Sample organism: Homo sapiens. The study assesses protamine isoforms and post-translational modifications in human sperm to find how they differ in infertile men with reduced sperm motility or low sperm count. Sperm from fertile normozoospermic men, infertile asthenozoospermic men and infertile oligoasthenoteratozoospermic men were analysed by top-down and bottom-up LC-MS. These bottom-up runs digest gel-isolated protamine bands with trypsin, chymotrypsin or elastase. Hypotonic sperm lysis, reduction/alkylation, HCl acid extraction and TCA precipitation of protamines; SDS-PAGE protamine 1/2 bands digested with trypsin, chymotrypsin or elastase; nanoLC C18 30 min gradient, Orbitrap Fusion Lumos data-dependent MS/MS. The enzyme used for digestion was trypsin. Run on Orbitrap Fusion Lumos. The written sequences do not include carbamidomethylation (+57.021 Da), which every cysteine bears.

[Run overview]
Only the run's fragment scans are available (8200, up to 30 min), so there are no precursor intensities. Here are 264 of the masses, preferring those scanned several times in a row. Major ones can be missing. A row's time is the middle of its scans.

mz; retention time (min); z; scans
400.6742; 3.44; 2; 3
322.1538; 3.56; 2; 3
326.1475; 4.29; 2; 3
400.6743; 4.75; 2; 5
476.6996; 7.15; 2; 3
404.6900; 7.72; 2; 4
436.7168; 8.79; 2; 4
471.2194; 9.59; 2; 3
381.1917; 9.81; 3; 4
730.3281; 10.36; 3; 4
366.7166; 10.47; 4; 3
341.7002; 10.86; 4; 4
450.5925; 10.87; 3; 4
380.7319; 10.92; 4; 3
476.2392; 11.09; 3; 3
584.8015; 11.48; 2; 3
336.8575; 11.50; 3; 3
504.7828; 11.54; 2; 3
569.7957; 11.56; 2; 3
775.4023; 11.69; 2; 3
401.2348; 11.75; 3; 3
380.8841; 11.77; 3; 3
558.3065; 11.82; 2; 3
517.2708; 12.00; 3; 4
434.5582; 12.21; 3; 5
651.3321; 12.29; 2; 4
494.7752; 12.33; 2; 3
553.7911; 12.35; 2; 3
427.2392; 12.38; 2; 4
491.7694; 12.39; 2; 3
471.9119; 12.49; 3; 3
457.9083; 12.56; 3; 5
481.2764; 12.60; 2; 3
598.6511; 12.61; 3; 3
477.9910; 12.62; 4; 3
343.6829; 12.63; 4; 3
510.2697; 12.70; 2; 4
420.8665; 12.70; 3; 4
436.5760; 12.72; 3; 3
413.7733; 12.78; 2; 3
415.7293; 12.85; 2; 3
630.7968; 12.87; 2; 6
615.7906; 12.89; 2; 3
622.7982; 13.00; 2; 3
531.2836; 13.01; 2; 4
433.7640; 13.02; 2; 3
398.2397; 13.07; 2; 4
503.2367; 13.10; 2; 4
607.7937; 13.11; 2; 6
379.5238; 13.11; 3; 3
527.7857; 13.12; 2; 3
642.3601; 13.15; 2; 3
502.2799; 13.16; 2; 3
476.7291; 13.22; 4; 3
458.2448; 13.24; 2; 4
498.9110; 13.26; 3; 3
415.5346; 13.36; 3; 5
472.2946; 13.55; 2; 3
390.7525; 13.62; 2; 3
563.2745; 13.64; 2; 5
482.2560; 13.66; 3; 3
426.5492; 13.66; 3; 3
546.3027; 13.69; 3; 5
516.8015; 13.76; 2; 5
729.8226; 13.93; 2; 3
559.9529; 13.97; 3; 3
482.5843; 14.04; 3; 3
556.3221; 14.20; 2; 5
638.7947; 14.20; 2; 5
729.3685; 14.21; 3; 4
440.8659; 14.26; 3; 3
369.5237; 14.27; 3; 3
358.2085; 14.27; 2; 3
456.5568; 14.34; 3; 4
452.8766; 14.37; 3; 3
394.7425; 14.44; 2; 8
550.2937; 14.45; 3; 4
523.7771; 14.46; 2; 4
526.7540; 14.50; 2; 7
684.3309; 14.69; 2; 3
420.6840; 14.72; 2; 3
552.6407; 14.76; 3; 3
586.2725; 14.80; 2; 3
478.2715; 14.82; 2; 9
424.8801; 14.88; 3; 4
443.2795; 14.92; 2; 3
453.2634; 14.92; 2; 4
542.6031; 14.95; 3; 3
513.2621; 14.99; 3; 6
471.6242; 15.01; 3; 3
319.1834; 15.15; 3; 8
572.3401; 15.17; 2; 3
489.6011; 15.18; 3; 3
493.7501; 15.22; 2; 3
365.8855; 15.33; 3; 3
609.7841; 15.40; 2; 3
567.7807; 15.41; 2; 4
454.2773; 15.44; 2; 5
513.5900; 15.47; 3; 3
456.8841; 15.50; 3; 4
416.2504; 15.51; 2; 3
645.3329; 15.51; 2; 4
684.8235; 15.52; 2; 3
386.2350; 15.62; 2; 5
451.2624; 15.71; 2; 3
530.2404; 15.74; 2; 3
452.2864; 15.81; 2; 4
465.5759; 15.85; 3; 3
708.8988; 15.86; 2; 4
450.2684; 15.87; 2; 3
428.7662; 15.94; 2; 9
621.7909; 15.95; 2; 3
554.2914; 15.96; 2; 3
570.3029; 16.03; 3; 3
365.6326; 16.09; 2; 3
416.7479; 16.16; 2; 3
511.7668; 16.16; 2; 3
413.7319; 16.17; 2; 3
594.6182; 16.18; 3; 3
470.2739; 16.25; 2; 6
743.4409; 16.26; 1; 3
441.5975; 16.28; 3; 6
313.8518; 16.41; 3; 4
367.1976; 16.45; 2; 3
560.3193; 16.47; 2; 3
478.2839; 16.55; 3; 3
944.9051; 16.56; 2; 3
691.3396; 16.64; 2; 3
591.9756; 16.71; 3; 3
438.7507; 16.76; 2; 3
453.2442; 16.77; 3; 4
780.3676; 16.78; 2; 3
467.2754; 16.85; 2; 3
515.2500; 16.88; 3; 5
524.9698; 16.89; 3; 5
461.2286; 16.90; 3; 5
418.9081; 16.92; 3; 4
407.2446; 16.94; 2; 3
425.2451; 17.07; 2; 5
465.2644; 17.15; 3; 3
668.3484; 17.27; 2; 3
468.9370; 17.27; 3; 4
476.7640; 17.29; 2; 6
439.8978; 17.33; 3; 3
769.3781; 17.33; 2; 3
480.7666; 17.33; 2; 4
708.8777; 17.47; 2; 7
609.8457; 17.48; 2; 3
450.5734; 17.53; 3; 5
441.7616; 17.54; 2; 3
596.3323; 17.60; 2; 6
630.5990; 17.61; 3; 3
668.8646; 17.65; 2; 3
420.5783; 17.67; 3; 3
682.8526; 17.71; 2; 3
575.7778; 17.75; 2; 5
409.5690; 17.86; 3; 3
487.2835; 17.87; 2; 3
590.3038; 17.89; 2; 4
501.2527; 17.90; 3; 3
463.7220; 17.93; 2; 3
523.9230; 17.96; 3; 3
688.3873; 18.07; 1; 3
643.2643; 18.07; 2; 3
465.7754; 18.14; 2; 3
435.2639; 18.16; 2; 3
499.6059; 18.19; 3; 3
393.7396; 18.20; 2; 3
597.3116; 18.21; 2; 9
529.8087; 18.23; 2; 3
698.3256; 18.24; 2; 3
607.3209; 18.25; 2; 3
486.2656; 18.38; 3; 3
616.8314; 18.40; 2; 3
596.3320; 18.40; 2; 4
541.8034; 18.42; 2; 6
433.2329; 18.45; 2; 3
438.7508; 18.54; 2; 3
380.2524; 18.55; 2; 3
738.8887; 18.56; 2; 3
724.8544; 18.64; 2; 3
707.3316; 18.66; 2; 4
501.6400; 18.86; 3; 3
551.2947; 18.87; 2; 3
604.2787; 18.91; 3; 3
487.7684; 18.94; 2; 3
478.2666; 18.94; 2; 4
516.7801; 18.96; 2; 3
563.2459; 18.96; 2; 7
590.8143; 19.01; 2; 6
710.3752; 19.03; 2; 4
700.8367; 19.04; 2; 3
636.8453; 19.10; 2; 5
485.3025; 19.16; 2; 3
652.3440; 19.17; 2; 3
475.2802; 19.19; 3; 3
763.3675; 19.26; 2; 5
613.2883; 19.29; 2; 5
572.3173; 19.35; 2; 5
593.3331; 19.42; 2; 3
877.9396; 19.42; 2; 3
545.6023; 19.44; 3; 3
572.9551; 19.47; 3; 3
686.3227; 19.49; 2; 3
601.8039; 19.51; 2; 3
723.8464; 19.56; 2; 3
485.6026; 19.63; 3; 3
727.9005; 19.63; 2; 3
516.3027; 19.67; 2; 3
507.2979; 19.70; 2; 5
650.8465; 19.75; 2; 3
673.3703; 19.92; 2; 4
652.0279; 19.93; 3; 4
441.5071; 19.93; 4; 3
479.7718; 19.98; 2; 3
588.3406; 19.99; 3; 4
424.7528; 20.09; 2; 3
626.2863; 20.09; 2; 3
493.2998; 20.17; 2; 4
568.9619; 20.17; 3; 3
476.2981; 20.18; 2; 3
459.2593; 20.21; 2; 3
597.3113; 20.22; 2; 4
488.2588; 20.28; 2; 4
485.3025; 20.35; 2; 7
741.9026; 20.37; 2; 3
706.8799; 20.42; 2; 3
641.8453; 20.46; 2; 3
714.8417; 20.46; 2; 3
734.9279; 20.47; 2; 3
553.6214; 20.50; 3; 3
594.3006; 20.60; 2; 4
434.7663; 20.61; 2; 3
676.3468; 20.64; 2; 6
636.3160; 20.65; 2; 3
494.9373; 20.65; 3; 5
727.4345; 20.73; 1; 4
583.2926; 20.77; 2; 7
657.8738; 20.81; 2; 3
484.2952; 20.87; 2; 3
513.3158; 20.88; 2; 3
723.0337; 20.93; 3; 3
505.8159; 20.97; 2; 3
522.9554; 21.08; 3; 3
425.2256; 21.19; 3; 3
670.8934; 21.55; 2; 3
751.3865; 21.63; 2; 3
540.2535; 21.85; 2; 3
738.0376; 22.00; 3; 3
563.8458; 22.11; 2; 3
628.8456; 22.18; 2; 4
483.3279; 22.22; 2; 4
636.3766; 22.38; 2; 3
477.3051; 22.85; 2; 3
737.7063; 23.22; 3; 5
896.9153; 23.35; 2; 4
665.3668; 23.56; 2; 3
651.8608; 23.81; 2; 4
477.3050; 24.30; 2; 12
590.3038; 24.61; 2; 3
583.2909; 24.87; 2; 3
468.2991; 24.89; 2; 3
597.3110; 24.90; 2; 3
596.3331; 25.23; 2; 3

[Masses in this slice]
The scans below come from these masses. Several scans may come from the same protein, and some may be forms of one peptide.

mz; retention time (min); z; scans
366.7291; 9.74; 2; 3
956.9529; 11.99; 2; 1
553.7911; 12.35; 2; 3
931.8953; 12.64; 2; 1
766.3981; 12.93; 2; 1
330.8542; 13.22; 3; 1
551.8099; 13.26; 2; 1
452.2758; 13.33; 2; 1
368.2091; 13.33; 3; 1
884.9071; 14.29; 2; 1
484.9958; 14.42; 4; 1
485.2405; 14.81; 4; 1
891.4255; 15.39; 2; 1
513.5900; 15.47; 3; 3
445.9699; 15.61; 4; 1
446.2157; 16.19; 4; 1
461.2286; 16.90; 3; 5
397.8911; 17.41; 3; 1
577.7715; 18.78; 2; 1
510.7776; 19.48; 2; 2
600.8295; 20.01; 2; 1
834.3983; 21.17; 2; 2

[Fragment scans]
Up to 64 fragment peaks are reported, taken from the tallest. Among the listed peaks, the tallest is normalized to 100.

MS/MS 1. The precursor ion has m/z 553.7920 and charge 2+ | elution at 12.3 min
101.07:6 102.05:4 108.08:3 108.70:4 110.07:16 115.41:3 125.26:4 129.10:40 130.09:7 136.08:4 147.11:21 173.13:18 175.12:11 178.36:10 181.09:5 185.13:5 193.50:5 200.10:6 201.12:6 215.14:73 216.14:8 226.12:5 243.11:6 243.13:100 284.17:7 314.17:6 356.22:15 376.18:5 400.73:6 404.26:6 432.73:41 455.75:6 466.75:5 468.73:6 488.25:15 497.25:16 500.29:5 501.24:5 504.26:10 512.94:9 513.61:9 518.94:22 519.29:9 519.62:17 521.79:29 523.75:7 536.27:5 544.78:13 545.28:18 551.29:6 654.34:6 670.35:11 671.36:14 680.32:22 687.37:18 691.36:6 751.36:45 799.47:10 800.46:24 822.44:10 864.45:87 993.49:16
Identified fragments: 147.11 is y(1), 404.26 is y(3), 551.29 is y(4), 680.32 is y(5), 751.36 is y(6), 376.18 is y(6)²⁺, 864.45 is y(7), 432.73 is y(7)²⁺, 993.49 is y(8), 497.25 is y(8)²⁺, 243.13 is b(2), 356.22 is b(3), 129.10 is y(1)-H2O, 130.09 is y(1)-NH3, 687.37 is y(6)-CH4SO, 800.46 is y(7)-CH4SO, 400.73 is y(7)-CH4SO²⁺, 488.25 is y(8)-H2O²⁺, 215.14 is a(2), 521.79 is precursor-CH4SO²⁺, 544.78 is precursor-H2O²⁺, 545.28 is precursor-NH3²⁺, 185.13 is int(LA), 314.17 is int(ELA), 102.05 is E immonium
Rank 1: LELAEM[Oxidation]KEK - very strong

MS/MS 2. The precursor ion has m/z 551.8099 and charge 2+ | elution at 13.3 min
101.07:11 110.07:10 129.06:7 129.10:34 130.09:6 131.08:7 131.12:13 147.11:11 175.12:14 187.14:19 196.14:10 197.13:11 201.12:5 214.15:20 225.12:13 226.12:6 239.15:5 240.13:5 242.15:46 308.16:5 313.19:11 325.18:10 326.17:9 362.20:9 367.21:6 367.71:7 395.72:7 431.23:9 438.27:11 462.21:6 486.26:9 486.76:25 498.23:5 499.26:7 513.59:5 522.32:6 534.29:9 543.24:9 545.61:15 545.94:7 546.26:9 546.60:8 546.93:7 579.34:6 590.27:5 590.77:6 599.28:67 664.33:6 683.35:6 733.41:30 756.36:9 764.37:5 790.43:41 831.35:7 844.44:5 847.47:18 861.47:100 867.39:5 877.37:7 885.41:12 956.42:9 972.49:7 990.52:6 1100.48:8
Identified fragments: 175.12 is y(1), 522.32 is y(4), 579.34 is y(5), 733.41 is y(7), 367.21 is y(7)²⁺, 790.43 is y(8), 395.72 is y(8)²⁺, 861.47 is y(9), 431.23 is y(9)²⁺, 242.15 is b(2), 313.19 is b(3), 844.44 is y(9)-NH3, 972.49 is y(10)-NH3, 486.76 is y(10)-NH3²⁺, 225.12 is b(2)-NH3, 214.15 is a(2), 129.06 is int(AG), 226.12 is int(AGP), 101.07 is Q immonium, 110.07 is H immonium
Rank 1: IQAGPGGPHLR - very strong
Looks chimeric with: QITIPSQEQEHSQK [z=3] - 147.11 is y(1), 362.20 is y(3), 499.26 is y(4), 756.36 is y(6), 885.41 is y(7)

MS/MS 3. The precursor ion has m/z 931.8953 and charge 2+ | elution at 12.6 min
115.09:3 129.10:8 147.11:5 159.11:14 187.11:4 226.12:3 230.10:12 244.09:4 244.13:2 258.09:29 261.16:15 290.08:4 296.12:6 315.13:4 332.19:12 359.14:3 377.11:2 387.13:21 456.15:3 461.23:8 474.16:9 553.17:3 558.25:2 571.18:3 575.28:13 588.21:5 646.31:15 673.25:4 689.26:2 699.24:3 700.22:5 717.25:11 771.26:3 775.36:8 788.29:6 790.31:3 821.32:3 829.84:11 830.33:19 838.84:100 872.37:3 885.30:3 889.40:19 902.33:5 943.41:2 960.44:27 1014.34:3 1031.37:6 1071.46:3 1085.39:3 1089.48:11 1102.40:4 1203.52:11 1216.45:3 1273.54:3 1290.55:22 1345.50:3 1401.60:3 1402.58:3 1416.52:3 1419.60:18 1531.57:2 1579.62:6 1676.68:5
Identified fragments: 147.11 is y(1), 261.16 is y(2), 332.19 is y(3), 461.23 is y(4), 575.28 is y(5), 646.31 is y(6), 775.36 is y(7), 889.40 is y(8), 960.44 is y(9), 1089.48 is y(10), 1203.52 is y(11), 1290.55 is y(12), 1419.60 is y(13), 1579.62 is y(14), 790.31 is y(14)²⁺, 1676.68 is y(15), 838.84 is y(15)²⁺, 187.11 is b(2), 129.10 is y(1)-H2O, 244.13 is y(2)-NH3, 558.25 is y(5)-NH3, 872.37 is y(8)-NH3, 943.41 is y(9)-NH3, 1071.46 is y(10)-H2O, 1273.54 is y(12)-NH3, 829.84 is y(15)-H2O²⁺, 830.33 is y(15)-NH3²⁺, 159.11 is a(2), 230.10 is int(PC-CO), 244.09 is int(NE), 258.09 is int(PC), 290.08 is int(CE), 315.13 is int(NEA), 377.11 is int(CES), 387.13 is int(PCE), 474.16 is int(PCES), 588.21 is int(PCESN), 717.25 is int(PCESNE)
Rank 1: SVPCESNEANEANEANK - very strong

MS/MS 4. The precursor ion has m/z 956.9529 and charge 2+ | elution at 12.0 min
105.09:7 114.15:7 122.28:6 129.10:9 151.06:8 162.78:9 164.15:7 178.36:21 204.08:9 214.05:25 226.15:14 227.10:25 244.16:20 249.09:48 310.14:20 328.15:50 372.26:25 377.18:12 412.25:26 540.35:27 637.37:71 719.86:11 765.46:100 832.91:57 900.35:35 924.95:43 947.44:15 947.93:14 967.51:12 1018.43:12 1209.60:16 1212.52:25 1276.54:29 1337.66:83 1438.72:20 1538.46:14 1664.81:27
Identified fragments: 372.26 is y(3), 540.35 is y(5), 765.46 is y(7), 967.51 is y(9), 1337.66 is y(13), 1438.72 is y(14), 719.86 is y(14)²⁺, 1664.81 is y(16), 832.91 is y(16)²⁺, 249.09 is b(2), 129.10 is y(1)-H2O, 924.95 is precursor-CH4SO²⁺, 226.15 is int(PK), 227.10 is int(PE), 310.14 is int(PET-H2O), 328.15 is int(PET)
Rank 1: TM[Oxidation]PETPTGDSDPQPAPKK - strong

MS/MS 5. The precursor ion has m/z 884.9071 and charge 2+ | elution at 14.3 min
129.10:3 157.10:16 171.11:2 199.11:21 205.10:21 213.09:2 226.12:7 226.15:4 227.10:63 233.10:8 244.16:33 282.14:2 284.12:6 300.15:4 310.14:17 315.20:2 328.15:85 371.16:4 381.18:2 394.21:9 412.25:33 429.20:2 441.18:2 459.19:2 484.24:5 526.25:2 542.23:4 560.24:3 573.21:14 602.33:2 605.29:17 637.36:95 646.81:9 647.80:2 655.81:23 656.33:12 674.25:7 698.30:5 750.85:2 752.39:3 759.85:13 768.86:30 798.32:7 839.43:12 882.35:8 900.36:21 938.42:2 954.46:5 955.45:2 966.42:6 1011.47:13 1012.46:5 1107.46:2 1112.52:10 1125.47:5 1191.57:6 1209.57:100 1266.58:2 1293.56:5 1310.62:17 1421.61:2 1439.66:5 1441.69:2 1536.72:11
Identified fragments: 244.16 is y(2), 315.20 is y(3), 412.25 is y(4), 637.36 is y(6), 752.39 is y(7), 839.43 is y(8), 954.46 is y(9), 1011.47 is y(10), 1112.52 is y(11), 1209.57 is y(12), 605.29 is y(12)²⁺, 1310.62 is y(13), 655.81 is y(13)²⁺, 1439.66 is y(14), 1536.72 is y(15), 768.86 is y(15)²⁺, 233.10 is b(2), 459.19 is b(4), 560.24 is b(5), 129.10 is y(1)-H2O, 226.15 is y(2)-H2O, 1191.57 is y(12)-H2O, 646.81 is y(13)-H2O²⁺, 759.85 is y(15)-H2O²⁺, 441.18 is b(4)-H2O, 542.23 is b(5)-H2O, 205.10 is a(2), 171.11 is int(TP-CO), 199.11 is int(TP), 213.09 is int(DP), 226.12 is int(PQ), 227.10 is int(PE), 282.14 is int(TPT-H2O), 300.15 is int(TPT), 310.14 is int(PET-H2O), 328.15 is int(PET), 371.16 is int(PTGD), 394.21 is int(PQPA), 429.20 is int(ETPT), 526.25 is int(PETPT), 573.21 is int(PTGDSD)
Rank 1: TMPETPTGDSDPQPAPK - very strong

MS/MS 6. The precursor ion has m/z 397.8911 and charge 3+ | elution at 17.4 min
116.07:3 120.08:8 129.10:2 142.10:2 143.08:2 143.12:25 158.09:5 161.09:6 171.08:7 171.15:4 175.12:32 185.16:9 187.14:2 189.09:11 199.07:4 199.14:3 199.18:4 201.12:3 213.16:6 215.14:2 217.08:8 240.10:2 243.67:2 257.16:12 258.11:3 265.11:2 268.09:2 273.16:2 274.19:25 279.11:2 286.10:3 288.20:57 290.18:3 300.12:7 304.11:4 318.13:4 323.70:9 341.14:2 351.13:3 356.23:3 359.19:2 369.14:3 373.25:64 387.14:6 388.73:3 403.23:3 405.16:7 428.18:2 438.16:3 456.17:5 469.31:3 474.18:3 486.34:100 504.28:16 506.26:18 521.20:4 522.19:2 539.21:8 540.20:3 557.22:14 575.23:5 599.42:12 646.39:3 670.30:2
Identified fragments: 175.12 is y(1), 274.19 is y(2), 373.25 is y(3), 486.34 is y(4), 243.67 is y(4)²⁺, 599.42 is y(5), 189.09 is b(2), 318.13 is b(3), 405.16 is b(4), 158.09 is y(1)-NH3, 257.16 is y(2)-NH3, 356.23 is y(3)-NH3, 469.31 is y(4)-NH3, 171.08 is b(2)-H2O, 300.12 is b(3)-H2O, 474.18 is b(5)-H2O, 575.23 is b(6)-H2O, 161.09 is a(2), 171.15 is int(VV-CO), 185.16 is int(LV-CO), 187.14 is int(TI-CO), 199.07 is int(SE-H2O), 199.14 is int(VV), 213.16 is int(LV), 215.14 is int(TI), 217.08 is int(SE), 286.10 is int(SES-H2O), 304.11 is int(SES)
Rank 1: TSESSTILVVR - very strong

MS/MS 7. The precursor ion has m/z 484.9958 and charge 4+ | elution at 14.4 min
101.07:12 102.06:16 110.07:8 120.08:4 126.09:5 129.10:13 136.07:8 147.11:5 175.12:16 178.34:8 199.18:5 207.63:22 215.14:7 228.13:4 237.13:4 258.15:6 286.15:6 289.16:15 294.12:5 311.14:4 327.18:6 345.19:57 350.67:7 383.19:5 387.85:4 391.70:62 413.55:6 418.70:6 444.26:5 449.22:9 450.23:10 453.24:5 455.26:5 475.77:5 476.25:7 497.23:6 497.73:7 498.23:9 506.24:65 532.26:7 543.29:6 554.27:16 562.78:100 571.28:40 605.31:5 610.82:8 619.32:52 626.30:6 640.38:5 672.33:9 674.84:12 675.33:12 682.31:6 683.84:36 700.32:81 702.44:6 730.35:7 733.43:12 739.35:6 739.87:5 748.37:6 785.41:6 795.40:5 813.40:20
Identified fragments: 175.12 is y(1), 289.16 is y(2), 391.70 is y(6)²⁺, 449.22 is y(7)²⁺, 506.24 is y(8)²⁺, 562.78 is y(9)²⁺, 619.32 is y(10)²⁺, 683.84 is y(11)²⁺, 748.37 is y(12)²⁺, 258.15 is b(2), 345.19 is b(3), 571.28 is b(5), 286.15 is b(5)²⁺, 700.32 is b(6), 350.67 is b(6)²⁺, 813.40 is b(7), 383.19 is y(6)-NH3²⁺, 497.23 is y(8)-H2O²⁺, 497.73 is y(8)-NH3²⁺, 674.84 is y(11)-H2O²⁺, 675.33 is y(11)-NH3²⁺, 327.18 is b(3)-H2O, 682.31 is b(6)-H2O, 795.40 is b(7)-H2O, 543.29 is a(5), 672.33 is a(6), 785.41 is a(7), 228.13 is int(LN), 102.06 is E immonium, 110.07 is H immonium
Rank 1: RTSPEELLNDHARENR - very strong

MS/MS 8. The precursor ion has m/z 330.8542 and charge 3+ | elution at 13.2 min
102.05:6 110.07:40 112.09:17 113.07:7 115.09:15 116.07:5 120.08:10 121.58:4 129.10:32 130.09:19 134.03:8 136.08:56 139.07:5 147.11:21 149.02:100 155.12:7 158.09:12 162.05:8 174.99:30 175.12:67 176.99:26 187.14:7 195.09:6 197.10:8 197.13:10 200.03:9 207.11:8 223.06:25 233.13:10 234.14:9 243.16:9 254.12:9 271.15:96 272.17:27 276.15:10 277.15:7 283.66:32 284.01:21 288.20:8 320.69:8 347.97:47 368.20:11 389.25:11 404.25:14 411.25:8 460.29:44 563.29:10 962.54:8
Identified fragments: 175.12 is y(1), 288.20 is y(2), 389.25 is y(3), 460.29 is y(4), 271.15 is b(2), 368.20 is b(3), 158.09 is y(1)-NH3, 254.12 is b(2)-NH3, 243.16 is a(2), 112.09 is R-NH3 immonium, 136.08 is Y immonium
Rank 1: RNPYATLR - very strong

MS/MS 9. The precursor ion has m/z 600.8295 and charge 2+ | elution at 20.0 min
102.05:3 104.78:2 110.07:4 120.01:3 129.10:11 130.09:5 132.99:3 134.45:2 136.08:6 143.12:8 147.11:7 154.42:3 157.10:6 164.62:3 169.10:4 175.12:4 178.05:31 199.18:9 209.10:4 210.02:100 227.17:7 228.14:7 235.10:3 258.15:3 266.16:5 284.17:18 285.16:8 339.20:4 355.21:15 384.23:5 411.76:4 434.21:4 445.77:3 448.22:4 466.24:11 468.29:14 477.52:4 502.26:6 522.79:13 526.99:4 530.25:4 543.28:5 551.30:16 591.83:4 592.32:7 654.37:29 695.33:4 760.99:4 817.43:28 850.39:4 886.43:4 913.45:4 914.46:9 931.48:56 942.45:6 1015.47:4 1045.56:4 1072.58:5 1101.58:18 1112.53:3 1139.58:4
Identified fragments: 147.11 is y(1), 284.17 is y(2), 355.21 is y(3), 468.29 is y(4), 654.37 is y(5), 817.43 is y(6), 931.48 is y(7), 466.24 is y(7)²⁺, 522.79 is y(8)²⁺, 1101.58 is y(9), 551.30 is y(9)²⁺, 157.10 is b(2), 384.23 is b(4), 130.09 is y(1)-NH3, 266.16 is y(2)-H2O, 914.46 is y(7)-NH3, 530.25 is b(5)-NH3, 129.10 is a(2), 591.83 is precursor-H2O²⁺, 592.32 is precursor-NH3²⁺, 209.10 is int(AH), 228.14 is int(IN), 285.16 is int(GIN), 448.22 is int(GINY), 110.07 is H immonium, 136.08 is Y immonium
Rank 1: VGINYWLAHK - very strong

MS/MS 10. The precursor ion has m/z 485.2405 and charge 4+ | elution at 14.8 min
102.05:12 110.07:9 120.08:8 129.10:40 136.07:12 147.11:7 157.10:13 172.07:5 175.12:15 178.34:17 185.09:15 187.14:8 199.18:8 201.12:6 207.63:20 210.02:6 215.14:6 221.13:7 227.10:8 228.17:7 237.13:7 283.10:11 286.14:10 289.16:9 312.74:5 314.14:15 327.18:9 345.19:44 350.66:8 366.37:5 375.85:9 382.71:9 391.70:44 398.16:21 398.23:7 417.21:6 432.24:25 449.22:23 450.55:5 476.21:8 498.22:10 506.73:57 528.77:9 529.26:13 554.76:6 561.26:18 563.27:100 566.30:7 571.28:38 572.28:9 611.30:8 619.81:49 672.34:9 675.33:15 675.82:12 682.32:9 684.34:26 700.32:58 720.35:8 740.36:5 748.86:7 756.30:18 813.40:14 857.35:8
Compared with scan 7, this peptide measures about 0.98 Da heavier. The peaks in common include that scan's b(5)²⁺, b(6), b(6)²⁺, b(7), y(1), y(2), y(6)²⁺ and y(7)²⁺. Shifted by that mass, divided by the ion's charge: scan 7's y(8)²⁺ to 506.73, y(9)²⁺ to 563.27, y(10)²⁺ to 619.81, y(11)²⁺ to 684.34, y(12)²⁺ to 748.86.
Identified fragments: 175.12 is y(1), 289.16 is y(2), 391.70 is y(6)²⁺, 449.22 is y(7)²⁺, 506.73 is y(8)²⁺, 563.27 is y(9)²⁺, 375.85 is y(9)³⁺, 619.81 is y(10)²⁺, 684.34 is y(11)²⁺, 748.86 is y(12)²⁺, 345.19 is b(3), 571.28 is b(5), 286.14 is b(5)²⁺, 700.32 is b(6), 350.66 is b(6)²⁺, 813.40 is b(7), 498.22 is y(8)-NH3²⁺, 554.76 is y(9)-NH3²⁺, 611.30 is y(10)-NH3²⁺, 675.33 is y(11)-H2O²⁺, 675.82 is y(11)-NH3²⁺, 327.18 is b(3)-H2O, 682.32 is b(6)-H2O, 157.10 is int(SP-CO), 185.09 is int(SP), 227.10 is int(PE), 314.14 is int(SPE), 102.05 is E immonium, 110.07 is H immonium
Rank 1: RTSPEELLN[Deamidated]DHARENR - very strong

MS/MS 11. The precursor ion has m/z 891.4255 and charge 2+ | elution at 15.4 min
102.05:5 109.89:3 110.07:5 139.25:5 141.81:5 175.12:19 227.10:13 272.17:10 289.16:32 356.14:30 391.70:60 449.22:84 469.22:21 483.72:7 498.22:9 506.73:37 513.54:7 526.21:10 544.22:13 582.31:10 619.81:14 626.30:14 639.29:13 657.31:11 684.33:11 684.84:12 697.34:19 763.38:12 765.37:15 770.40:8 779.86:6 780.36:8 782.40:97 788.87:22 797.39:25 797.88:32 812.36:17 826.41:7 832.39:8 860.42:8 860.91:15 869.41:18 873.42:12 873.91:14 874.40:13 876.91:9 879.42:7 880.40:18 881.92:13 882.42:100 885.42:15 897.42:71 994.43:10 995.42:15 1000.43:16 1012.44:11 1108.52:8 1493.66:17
Relative to scan 10, this peptide measures about 156.10 Da lighter. The peaks in common include scan 10's y(1), y(2), y(7)²⁺, y(8)²⁺, y(10)²⁺ and y(11)²⁺. Shifted by that mass: scan 10's b(6) to 544.22 (b(5) here), b(7) to 657.31 (b(6) here).
Identified fragments: 175.12 is y(1), 289.16 is y(2), 782.40 is y(6), 897.42 is y(7), 449.22 is y(7)²⁺, 1012.44 is y(8), 506.73 is y(8)²⁺, 619.81 is y(10)²⁺, 684.33 is y(11)²⁺, 797.39 is y(13)²⁺, 544.22 is b(5), 657.31 is b(6), 770.40 is b(7), 885.42 is b(8), 1000.43 is b(9), 1493.66 is b(13), 765.37 is y(6)-NH3, 879.42 is y(7)-H2O, 880.40 is y(7)-NH3, 994.43 is y(8)-H2O, 995.42 is y(8)-NH3, 498.22 is y(8)-NH3²⁺, 1108.52 is y(9)-NH3, 788.87 is y(13)-NH3²⁺, 832.39 is y(14)-NH3²⁺, 526.21 is b(5)-H2O, 639.29 is b(6)-H2O, 882.42 is precursor-H2O²⁺, 227.10 is int(PE), 356.14 is int(PEE), 469.22 is int(PEEL), 582.31 is int(PEELL), 697.34 is int(PEELLN[Deamidated]), 102.05 is E immonium, 110.07 is H immonium, 684.84 is y(11)²⁺ M+1
Rank 1: TSPEELLN[Deamidated]DHARENR - very strong

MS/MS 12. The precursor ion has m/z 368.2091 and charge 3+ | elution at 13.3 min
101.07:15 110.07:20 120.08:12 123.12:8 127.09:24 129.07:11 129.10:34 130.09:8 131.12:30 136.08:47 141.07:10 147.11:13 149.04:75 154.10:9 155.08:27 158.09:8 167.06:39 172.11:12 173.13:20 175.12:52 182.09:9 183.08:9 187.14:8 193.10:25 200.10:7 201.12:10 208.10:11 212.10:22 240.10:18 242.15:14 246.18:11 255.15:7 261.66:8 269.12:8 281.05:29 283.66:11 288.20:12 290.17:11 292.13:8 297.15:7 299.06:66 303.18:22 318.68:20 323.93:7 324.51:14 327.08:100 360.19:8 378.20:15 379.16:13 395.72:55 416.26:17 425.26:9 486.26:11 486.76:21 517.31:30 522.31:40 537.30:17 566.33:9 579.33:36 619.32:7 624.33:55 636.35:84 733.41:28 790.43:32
Same neutral mass as scan 2, at another charge and at about the same time. Recurring here: scan 2's b(2), y(1), y(4), y(5), y(7), y(8) and y(8)²⁺.
Identified fragments: 175.12 is y(1), 288.20 is y(2), 425.26 is y(3), 522.31 is y(4), 261.66 is y(4)²⁺, 579.33 is y(5), 290.17 is y(5)²⁺, 636.35 is y(6), 318.68 is y(6)²⁺, 733.41 is y(7), 790.43 is y(8), 395.72 is y(8)²⁺, 242.15 is b(2), 158.09 is y(1)-NH3, 619.32 is y(6)-NH3, 212.10 is int(GPG), 269.12 is int(GPGG), 101.07 is Q immonium, 110.07 is H immonium
Rank 1: IQAGPGGPHLR - very strong

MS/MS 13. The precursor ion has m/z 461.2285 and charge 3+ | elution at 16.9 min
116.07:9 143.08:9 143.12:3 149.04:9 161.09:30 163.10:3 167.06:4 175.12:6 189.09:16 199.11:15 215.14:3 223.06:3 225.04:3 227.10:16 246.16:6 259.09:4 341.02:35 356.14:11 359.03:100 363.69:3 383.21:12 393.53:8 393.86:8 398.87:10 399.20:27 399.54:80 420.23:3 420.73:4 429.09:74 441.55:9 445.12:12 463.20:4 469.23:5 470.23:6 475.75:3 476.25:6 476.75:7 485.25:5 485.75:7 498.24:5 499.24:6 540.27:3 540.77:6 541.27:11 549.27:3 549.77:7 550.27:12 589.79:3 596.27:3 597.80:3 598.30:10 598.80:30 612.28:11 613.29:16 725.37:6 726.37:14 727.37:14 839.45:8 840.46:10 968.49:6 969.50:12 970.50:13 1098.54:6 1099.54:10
Identified fragments: 175.12 is y(1), 246.16 is y(2), 383.21 is y(3), 498.24 is y(4), 612.28 is y(5), 725.37 is y(6), 189.09 is b(2), 161.09 is a(2)
Rank 1: TSPEELLNDHAR - strong

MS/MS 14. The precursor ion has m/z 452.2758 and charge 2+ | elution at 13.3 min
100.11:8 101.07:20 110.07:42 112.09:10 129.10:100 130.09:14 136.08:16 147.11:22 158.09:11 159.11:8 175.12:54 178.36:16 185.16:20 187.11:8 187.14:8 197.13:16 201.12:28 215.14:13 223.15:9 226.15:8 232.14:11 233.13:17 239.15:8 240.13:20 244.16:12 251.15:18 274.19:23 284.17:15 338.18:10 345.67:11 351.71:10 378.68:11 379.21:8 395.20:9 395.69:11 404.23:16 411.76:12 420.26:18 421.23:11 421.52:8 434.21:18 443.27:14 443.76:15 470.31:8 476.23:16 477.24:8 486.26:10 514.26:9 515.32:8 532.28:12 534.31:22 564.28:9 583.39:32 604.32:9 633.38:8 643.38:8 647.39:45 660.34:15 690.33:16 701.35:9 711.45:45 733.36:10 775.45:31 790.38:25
Identified fragments: 175.12 is y(1), 274.19 is y(2), 421.23 is y(3), 534.31 is y(4), 647.39 is y(5), 775.45 is y(6), 158.09 is y(1)-NH3, 470.31 is y(4)-CH4SO, 583.39 is y(5)-CH4SO, 711.45 is y(6)-CH4SO, 239.15 is b(2)-H2O, 240.13 is b(2)-NH3, 443.27 is precursor-H2O²⁺, 443.76 is precursor-NH3²⁺, 101.07 is Q immonium, 112.09 is R-NH3 immonium
Rank 1: KQLLM[Oxidation]VR - very strong

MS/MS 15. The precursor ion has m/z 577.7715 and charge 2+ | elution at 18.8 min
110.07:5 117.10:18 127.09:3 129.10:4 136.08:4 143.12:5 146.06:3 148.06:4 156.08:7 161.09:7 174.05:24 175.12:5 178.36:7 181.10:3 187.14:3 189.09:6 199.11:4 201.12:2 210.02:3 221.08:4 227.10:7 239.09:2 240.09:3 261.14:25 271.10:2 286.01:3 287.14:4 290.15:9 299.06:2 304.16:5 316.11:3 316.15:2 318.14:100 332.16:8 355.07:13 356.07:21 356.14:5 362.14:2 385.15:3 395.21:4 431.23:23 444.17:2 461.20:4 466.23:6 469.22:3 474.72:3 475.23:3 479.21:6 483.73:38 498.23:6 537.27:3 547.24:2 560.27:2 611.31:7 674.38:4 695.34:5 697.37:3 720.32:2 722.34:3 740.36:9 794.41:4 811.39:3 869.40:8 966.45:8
Against scan 13, the neutral mass is about 227.14 Da lighter. Recurring here: scan 13's b(2). Shifted by that mass: scan 13's y(3) to 156.08 (y(1) here), y(4) to 271.10 (y(2) here), y(5) to 385.15 (y(3) here), y(6) to 498.23 (y(4) here).
Identified fragments: 156.08 is y(1), 271.10 is y(2), 385.15 is y(3), 498.23 is y(4), 611.31 is y(5), 740.36 is y(6), 869.40 is y(7), 966.45 is y(8), 483.73 is y(8)²⁺, 189.09 is b(2), 722.34 is y(6)-H2O, 474.72 is y(8)-H2O²⁺, 161.09 is a(2), 356.14 is int(PEE), 110.07 is H immonium, 475.23 is y(8)-H2O²⁺ M+1
Rank 1: TSPEELLNDH - very strong

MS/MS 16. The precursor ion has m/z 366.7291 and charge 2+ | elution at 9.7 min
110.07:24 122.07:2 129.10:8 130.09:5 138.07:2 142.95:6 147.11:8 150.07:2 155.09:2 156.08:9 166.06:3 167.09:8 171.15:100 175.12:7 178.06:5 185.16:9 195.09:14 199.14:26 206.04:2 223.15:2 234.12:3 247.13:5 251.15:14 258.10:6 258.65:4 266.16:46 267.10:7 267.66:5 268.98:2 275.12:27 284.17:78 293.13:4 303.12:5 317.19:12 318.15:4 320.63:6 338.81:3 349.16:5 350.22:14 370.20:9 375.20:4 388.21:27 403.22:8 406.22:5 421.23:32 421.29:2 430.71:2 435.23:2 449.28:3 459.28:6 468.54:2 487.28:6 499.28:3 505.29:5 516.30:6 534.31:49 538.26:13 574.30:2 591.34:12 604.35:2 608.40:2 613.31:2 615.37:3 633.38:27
Identified fragments: none
Rank 1: unknown

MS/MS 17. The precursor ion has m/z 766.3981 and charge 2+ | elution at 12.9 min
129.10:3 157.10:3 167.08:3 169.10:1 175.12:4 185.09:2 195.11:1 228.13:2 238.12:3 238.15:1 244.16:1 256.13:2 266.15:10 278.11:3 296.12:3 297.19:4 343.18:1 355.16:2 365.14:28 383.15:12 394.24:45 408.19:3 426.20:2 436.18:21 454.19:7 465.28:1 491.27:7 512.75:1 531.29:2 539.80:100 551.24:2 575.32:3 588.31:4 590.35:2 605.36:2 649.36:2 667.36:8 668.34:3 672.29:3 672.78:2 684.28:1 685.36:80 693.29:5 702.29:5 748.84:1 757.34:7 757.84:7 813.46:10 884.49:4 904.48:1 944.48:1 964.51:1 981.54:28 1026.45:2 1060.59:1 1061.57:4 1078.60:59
Identified fragments: none
Rank 1: unknown

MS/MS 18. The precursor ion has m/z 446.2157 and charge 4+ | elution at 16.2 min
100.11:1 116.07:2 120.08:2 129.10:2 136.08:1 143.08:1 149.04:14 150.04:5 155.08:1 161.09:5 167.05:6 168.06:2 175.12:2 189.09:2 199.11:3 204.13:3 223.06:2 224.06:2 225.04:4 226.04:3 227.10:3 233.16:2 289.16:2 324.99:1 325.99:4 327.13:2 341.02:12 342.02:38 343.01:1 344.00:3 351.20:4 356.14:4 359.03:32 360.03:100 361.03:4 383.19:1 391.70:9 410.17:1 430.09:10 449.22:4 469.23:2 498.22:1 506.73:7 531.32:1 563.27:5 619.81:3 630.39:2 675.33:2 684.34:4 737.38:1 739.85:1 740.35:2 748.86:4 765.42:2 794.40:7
Same neutral mass as scan 11, in a different charge state. Recurring here: scan 11's y(1), y(2), y(7)²⁺, y(8)²⁺, y(10)²⁺ and y(11)²⁺.
Identified fragments: 175.12 is y(1), 289.16 is y(2), 391.70 is y(6)²⁺, 449.22 is y(7)²⁺, 506.73 is y(8)²⁺, 563.27 is y(9)²⁺, 619.81 is y(10)²⁺, 684.34 is y(11)²⁺, 748.86 is y(12)²⁺, 189.09 is b(2), 383.19 is y(6)-NH3²⁺, 498.22 is y(8)-NH3²⁺, 675.33 is y(11)-H2O²⁺, 739.85 is y(12)-H2O²⁺, 740.35 is y(12)-NH3²⁺, 161.09 is a(2)
Rank 1: TSPEELLN[Deamidated]DHARENR - very strong

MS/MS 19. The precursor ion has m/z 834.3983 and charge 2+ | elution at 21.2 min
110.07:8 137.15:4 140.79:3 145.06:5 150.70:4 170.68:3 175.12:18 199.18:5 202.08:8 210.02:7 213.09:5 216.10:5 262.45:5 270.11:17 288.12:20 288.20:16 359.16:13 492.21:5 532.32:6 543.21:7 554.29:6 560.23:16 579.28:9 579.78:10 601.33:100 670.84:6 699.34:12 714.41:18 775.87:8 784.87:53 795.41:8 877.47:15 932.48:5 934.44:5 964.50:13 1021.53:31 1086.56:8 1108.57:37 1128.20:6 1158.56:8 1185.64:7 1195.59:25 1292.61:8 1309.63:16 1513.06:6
Identified fragments: 175.12 is y(1), 288.20 is y(2), 601.33 is y(5), 714.41 is y(6), 877.47 is y(7), 964.50 is y(8), 1021.53 is y(9), 1108.57 is y(10), 1195.59 is y(11), 1309.63 is y(12), 288.12 is b(3), 359.16 is b(4), 560.23 is b(6), 1292.61 is y(12)-NH3, 213.09 is b(2)-H2O, 270.11 is b(3)-H2O, 543.21 is b(6)-NH3, 145.06 is int(SG), 202.08 is int(NS), 216.10 is int(SGA)
Rank 1: [Acetyl]-TSGANSSGSYLPSEIR - very strong

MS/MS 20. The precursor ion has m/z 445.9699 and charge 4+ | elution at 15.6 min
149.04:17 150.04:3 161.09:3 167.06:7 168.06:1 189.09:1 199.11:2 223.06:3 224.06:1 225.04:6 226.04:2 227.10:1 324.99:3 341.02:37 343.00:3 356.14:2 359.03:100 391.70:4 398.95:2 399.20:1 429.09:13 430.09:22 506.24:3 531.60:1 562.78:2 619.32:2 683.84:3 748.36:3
Compared with scan 18, the neutral mass is about 0.98 Da lighter. Recurring here: that scan's b(2) and y(6)²⁺. Shifted by that mass, divided by the ion's charge: scan 18's y(8)²⁺ to 506.24, y(9)²⁺ to 562.78, y(10)²⁺ to 619.32, y(11)²⁺ to 683.84, y(12)²⁺ to 748.36.
Identified fragments: 391.70 is y(6)²⁺, 506.24 is y(8)²⁺, 562.78 is y(9)²⁺, 619.32 is y(10)²⁺, 683.84 is y(11)²⁺, 748.36 is y(12)²⁺, 531.60 is y(13)³⁺, 398.95 is y(13)⁴⁺, 189.09 is b(2), 161.09 is a(2), 399.20 is y(13)⁴⁺ M+1
Rank 1: TSPEELLNDHARENR - strong

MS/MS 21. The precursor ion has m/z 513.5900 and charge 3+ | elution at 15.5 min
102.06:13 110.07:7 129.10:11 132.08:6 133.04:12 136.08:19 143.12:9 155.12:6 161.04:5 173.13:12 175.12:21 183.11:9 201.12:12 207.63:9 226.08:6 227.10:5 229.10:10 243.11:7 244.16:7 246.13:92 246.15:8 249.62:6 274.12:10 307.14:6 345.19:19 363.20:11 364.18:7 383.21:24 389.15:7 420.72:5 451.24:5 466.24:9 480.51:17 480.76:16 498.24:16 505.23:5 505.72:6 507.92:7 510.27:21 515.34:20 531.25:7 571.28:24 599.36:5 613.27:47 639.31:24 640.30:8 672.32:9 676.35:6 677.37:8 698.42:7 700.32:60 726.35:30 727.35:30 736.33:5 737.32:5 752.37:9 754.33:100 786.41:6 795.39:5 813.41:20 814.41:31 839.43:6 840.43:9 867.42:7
Against scan 10, this peptide measures about 399.18 Da lighter. Recurring here: that scan's b(3), b(5), b(6), b(7) and y(1). Shifted by that mass, divided by the ion's charge: scan 10's y(7)²⁺ to 249.62 (y(4)²⁺ here), y(8)²⁺ to 307.14 (y(5)²⁺ here).
Identified fragments: 175.12 is y(1), 246.15 is y(2), 383.21 is y(3), 498.24 is y(4), 249.62 is y(4)²⁺, 613.27 is y(5), 307.14 is y(5)²⁺, 726.35 is y(6), 839.43 is y(7), 345.19 is b(3), 571.28 is b(5), 700.32 is b(6), 813.41 is b(7), 795.39 is b(7)-H2O, 672.32 is a(6), 102.06 is E immonium, 110.07 is H immonium
Rank 1: RTSPEELLN[Deamidated]DHAR - very strong

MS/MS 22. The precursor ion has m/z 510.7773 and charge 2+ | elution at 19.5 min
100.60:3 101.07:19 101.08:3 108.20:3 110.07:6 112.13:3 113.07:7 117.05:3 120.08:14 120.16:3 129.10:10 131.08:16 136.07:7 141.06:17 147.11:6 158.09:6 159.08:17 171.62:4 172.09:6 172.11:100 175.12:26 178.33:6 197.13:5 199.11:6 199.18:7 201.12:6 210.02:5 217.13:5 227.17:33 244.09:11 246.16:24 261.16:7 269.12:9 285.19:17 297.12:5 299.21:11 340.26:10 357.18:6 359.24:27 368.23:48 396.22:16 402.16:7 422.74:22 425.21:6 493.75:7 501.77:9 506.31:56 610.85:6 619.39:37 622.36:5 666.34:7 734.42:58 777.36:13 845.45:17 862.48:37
Identified fragments: 175.12 is y(1), 246.16 is y(2), 359.24 is y(3), 506.31 is y(4), 619.39 is y(5), 734.42 is y(6), 862.48 is y(7), 159.08 is b(2), 402.16 is b(4), 158.09 is y(1)-NH3, 845.45 is y(7)-NH3, 422.74 is y(7)-H2O²⁺, 141.06 is b(2)-H2O, 269.12 is b(3)-H2O, 131.08 is a(2), 501.77 is precursor-H2O²⁺, 244.09 is int(QD), 357.18 is int(QDL), 101.07 is Q immonium, 120.08 is F immonium
Rank 1: GTQDLFLAR - very strong

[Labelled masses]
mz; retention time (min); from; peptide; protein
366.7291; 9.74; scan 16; unknown; -
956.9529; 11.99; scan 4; TM[Oxidation]PETPTGDSDPQPAPKK; SPANXB1
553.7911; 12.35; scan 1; LELAEM[Oxidation]KEK; MYCBP
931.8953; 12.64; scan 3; SVPCESNEANEANEANK; SPANXB1
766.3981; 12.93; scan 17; unknown; -
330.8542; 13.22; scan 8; RNPYATLR; CFAP141
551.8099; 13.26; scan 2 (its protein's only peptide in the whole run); IQAGPGGPHLR; SPATA24 (rests on one peptide)
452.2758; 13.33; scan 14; KQLLM[Oxidation]VR; CFAP141
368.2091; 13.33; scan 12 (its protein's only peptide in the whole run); IQAGPGGPHLR; SPATA24 (rests on one peptide)
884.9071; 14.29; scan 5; TMPETPTGDSDPQPAPK; SPANXB1
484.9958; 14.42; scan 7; RTSPEELLNDHARENR; SPANXB1 (or a close relative)
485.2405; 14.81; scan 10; RTSPEELLN[Deamidated]DHARENR; SPANXB1 (or a close relative)
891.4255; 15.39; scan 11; TSPEELLN[Deamidated]DHARENR; SPANXB1 (or a close relative)
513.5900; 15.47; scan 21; RTSPEELLN[Deamidated]DHAR; SPANXB1 (or a close relative)
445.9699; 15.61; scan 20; TSPEELLNDHARENR; SPANXB1 (or a close relative)
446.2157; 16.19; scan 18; TSPEELLN[Deamidated]DHARENR; SPANXB1 (or a close relative)
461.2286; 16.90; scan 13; TSPEELLNDHAR; SPANXB1 (or a close relative)
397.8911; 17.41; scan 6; TSESSTILVVR; SPANXB1 (or a close relative)
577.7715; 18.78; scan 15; TSPEELLNDH; SPANXB1 (or a close relative)
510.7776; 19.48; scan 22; GTQDLFLAR; CCDC27
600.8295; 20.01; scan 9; VGINYWLAHK; LALBA of Bos taurus, a contaminant
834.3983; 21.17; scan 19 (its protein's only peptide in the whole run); [Acetyl]-TSGANSSGSYLPSEIR; CCDC196 (rests on one peptide)

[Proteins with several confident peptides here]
- Scans 3, 4, 5, 6, 7, 10, 11, 13, 15, 18, 20 and 21: 9 peptides of Sperm protein associated with the nucleus on the X chromosome B1 (SPANXB1, Q9NS25). These scans cover residues 13-47, 50-60 and 67-82 of its 103 residues. 6 of the peptides could also come from a close relative.
- Scans 8 and 14: 2 peptides of Cilia- and flagella-associated protein 141 (CFAP141, Q5VU69). These scans cover residues 43-50 and 64-70 of its 101 residues.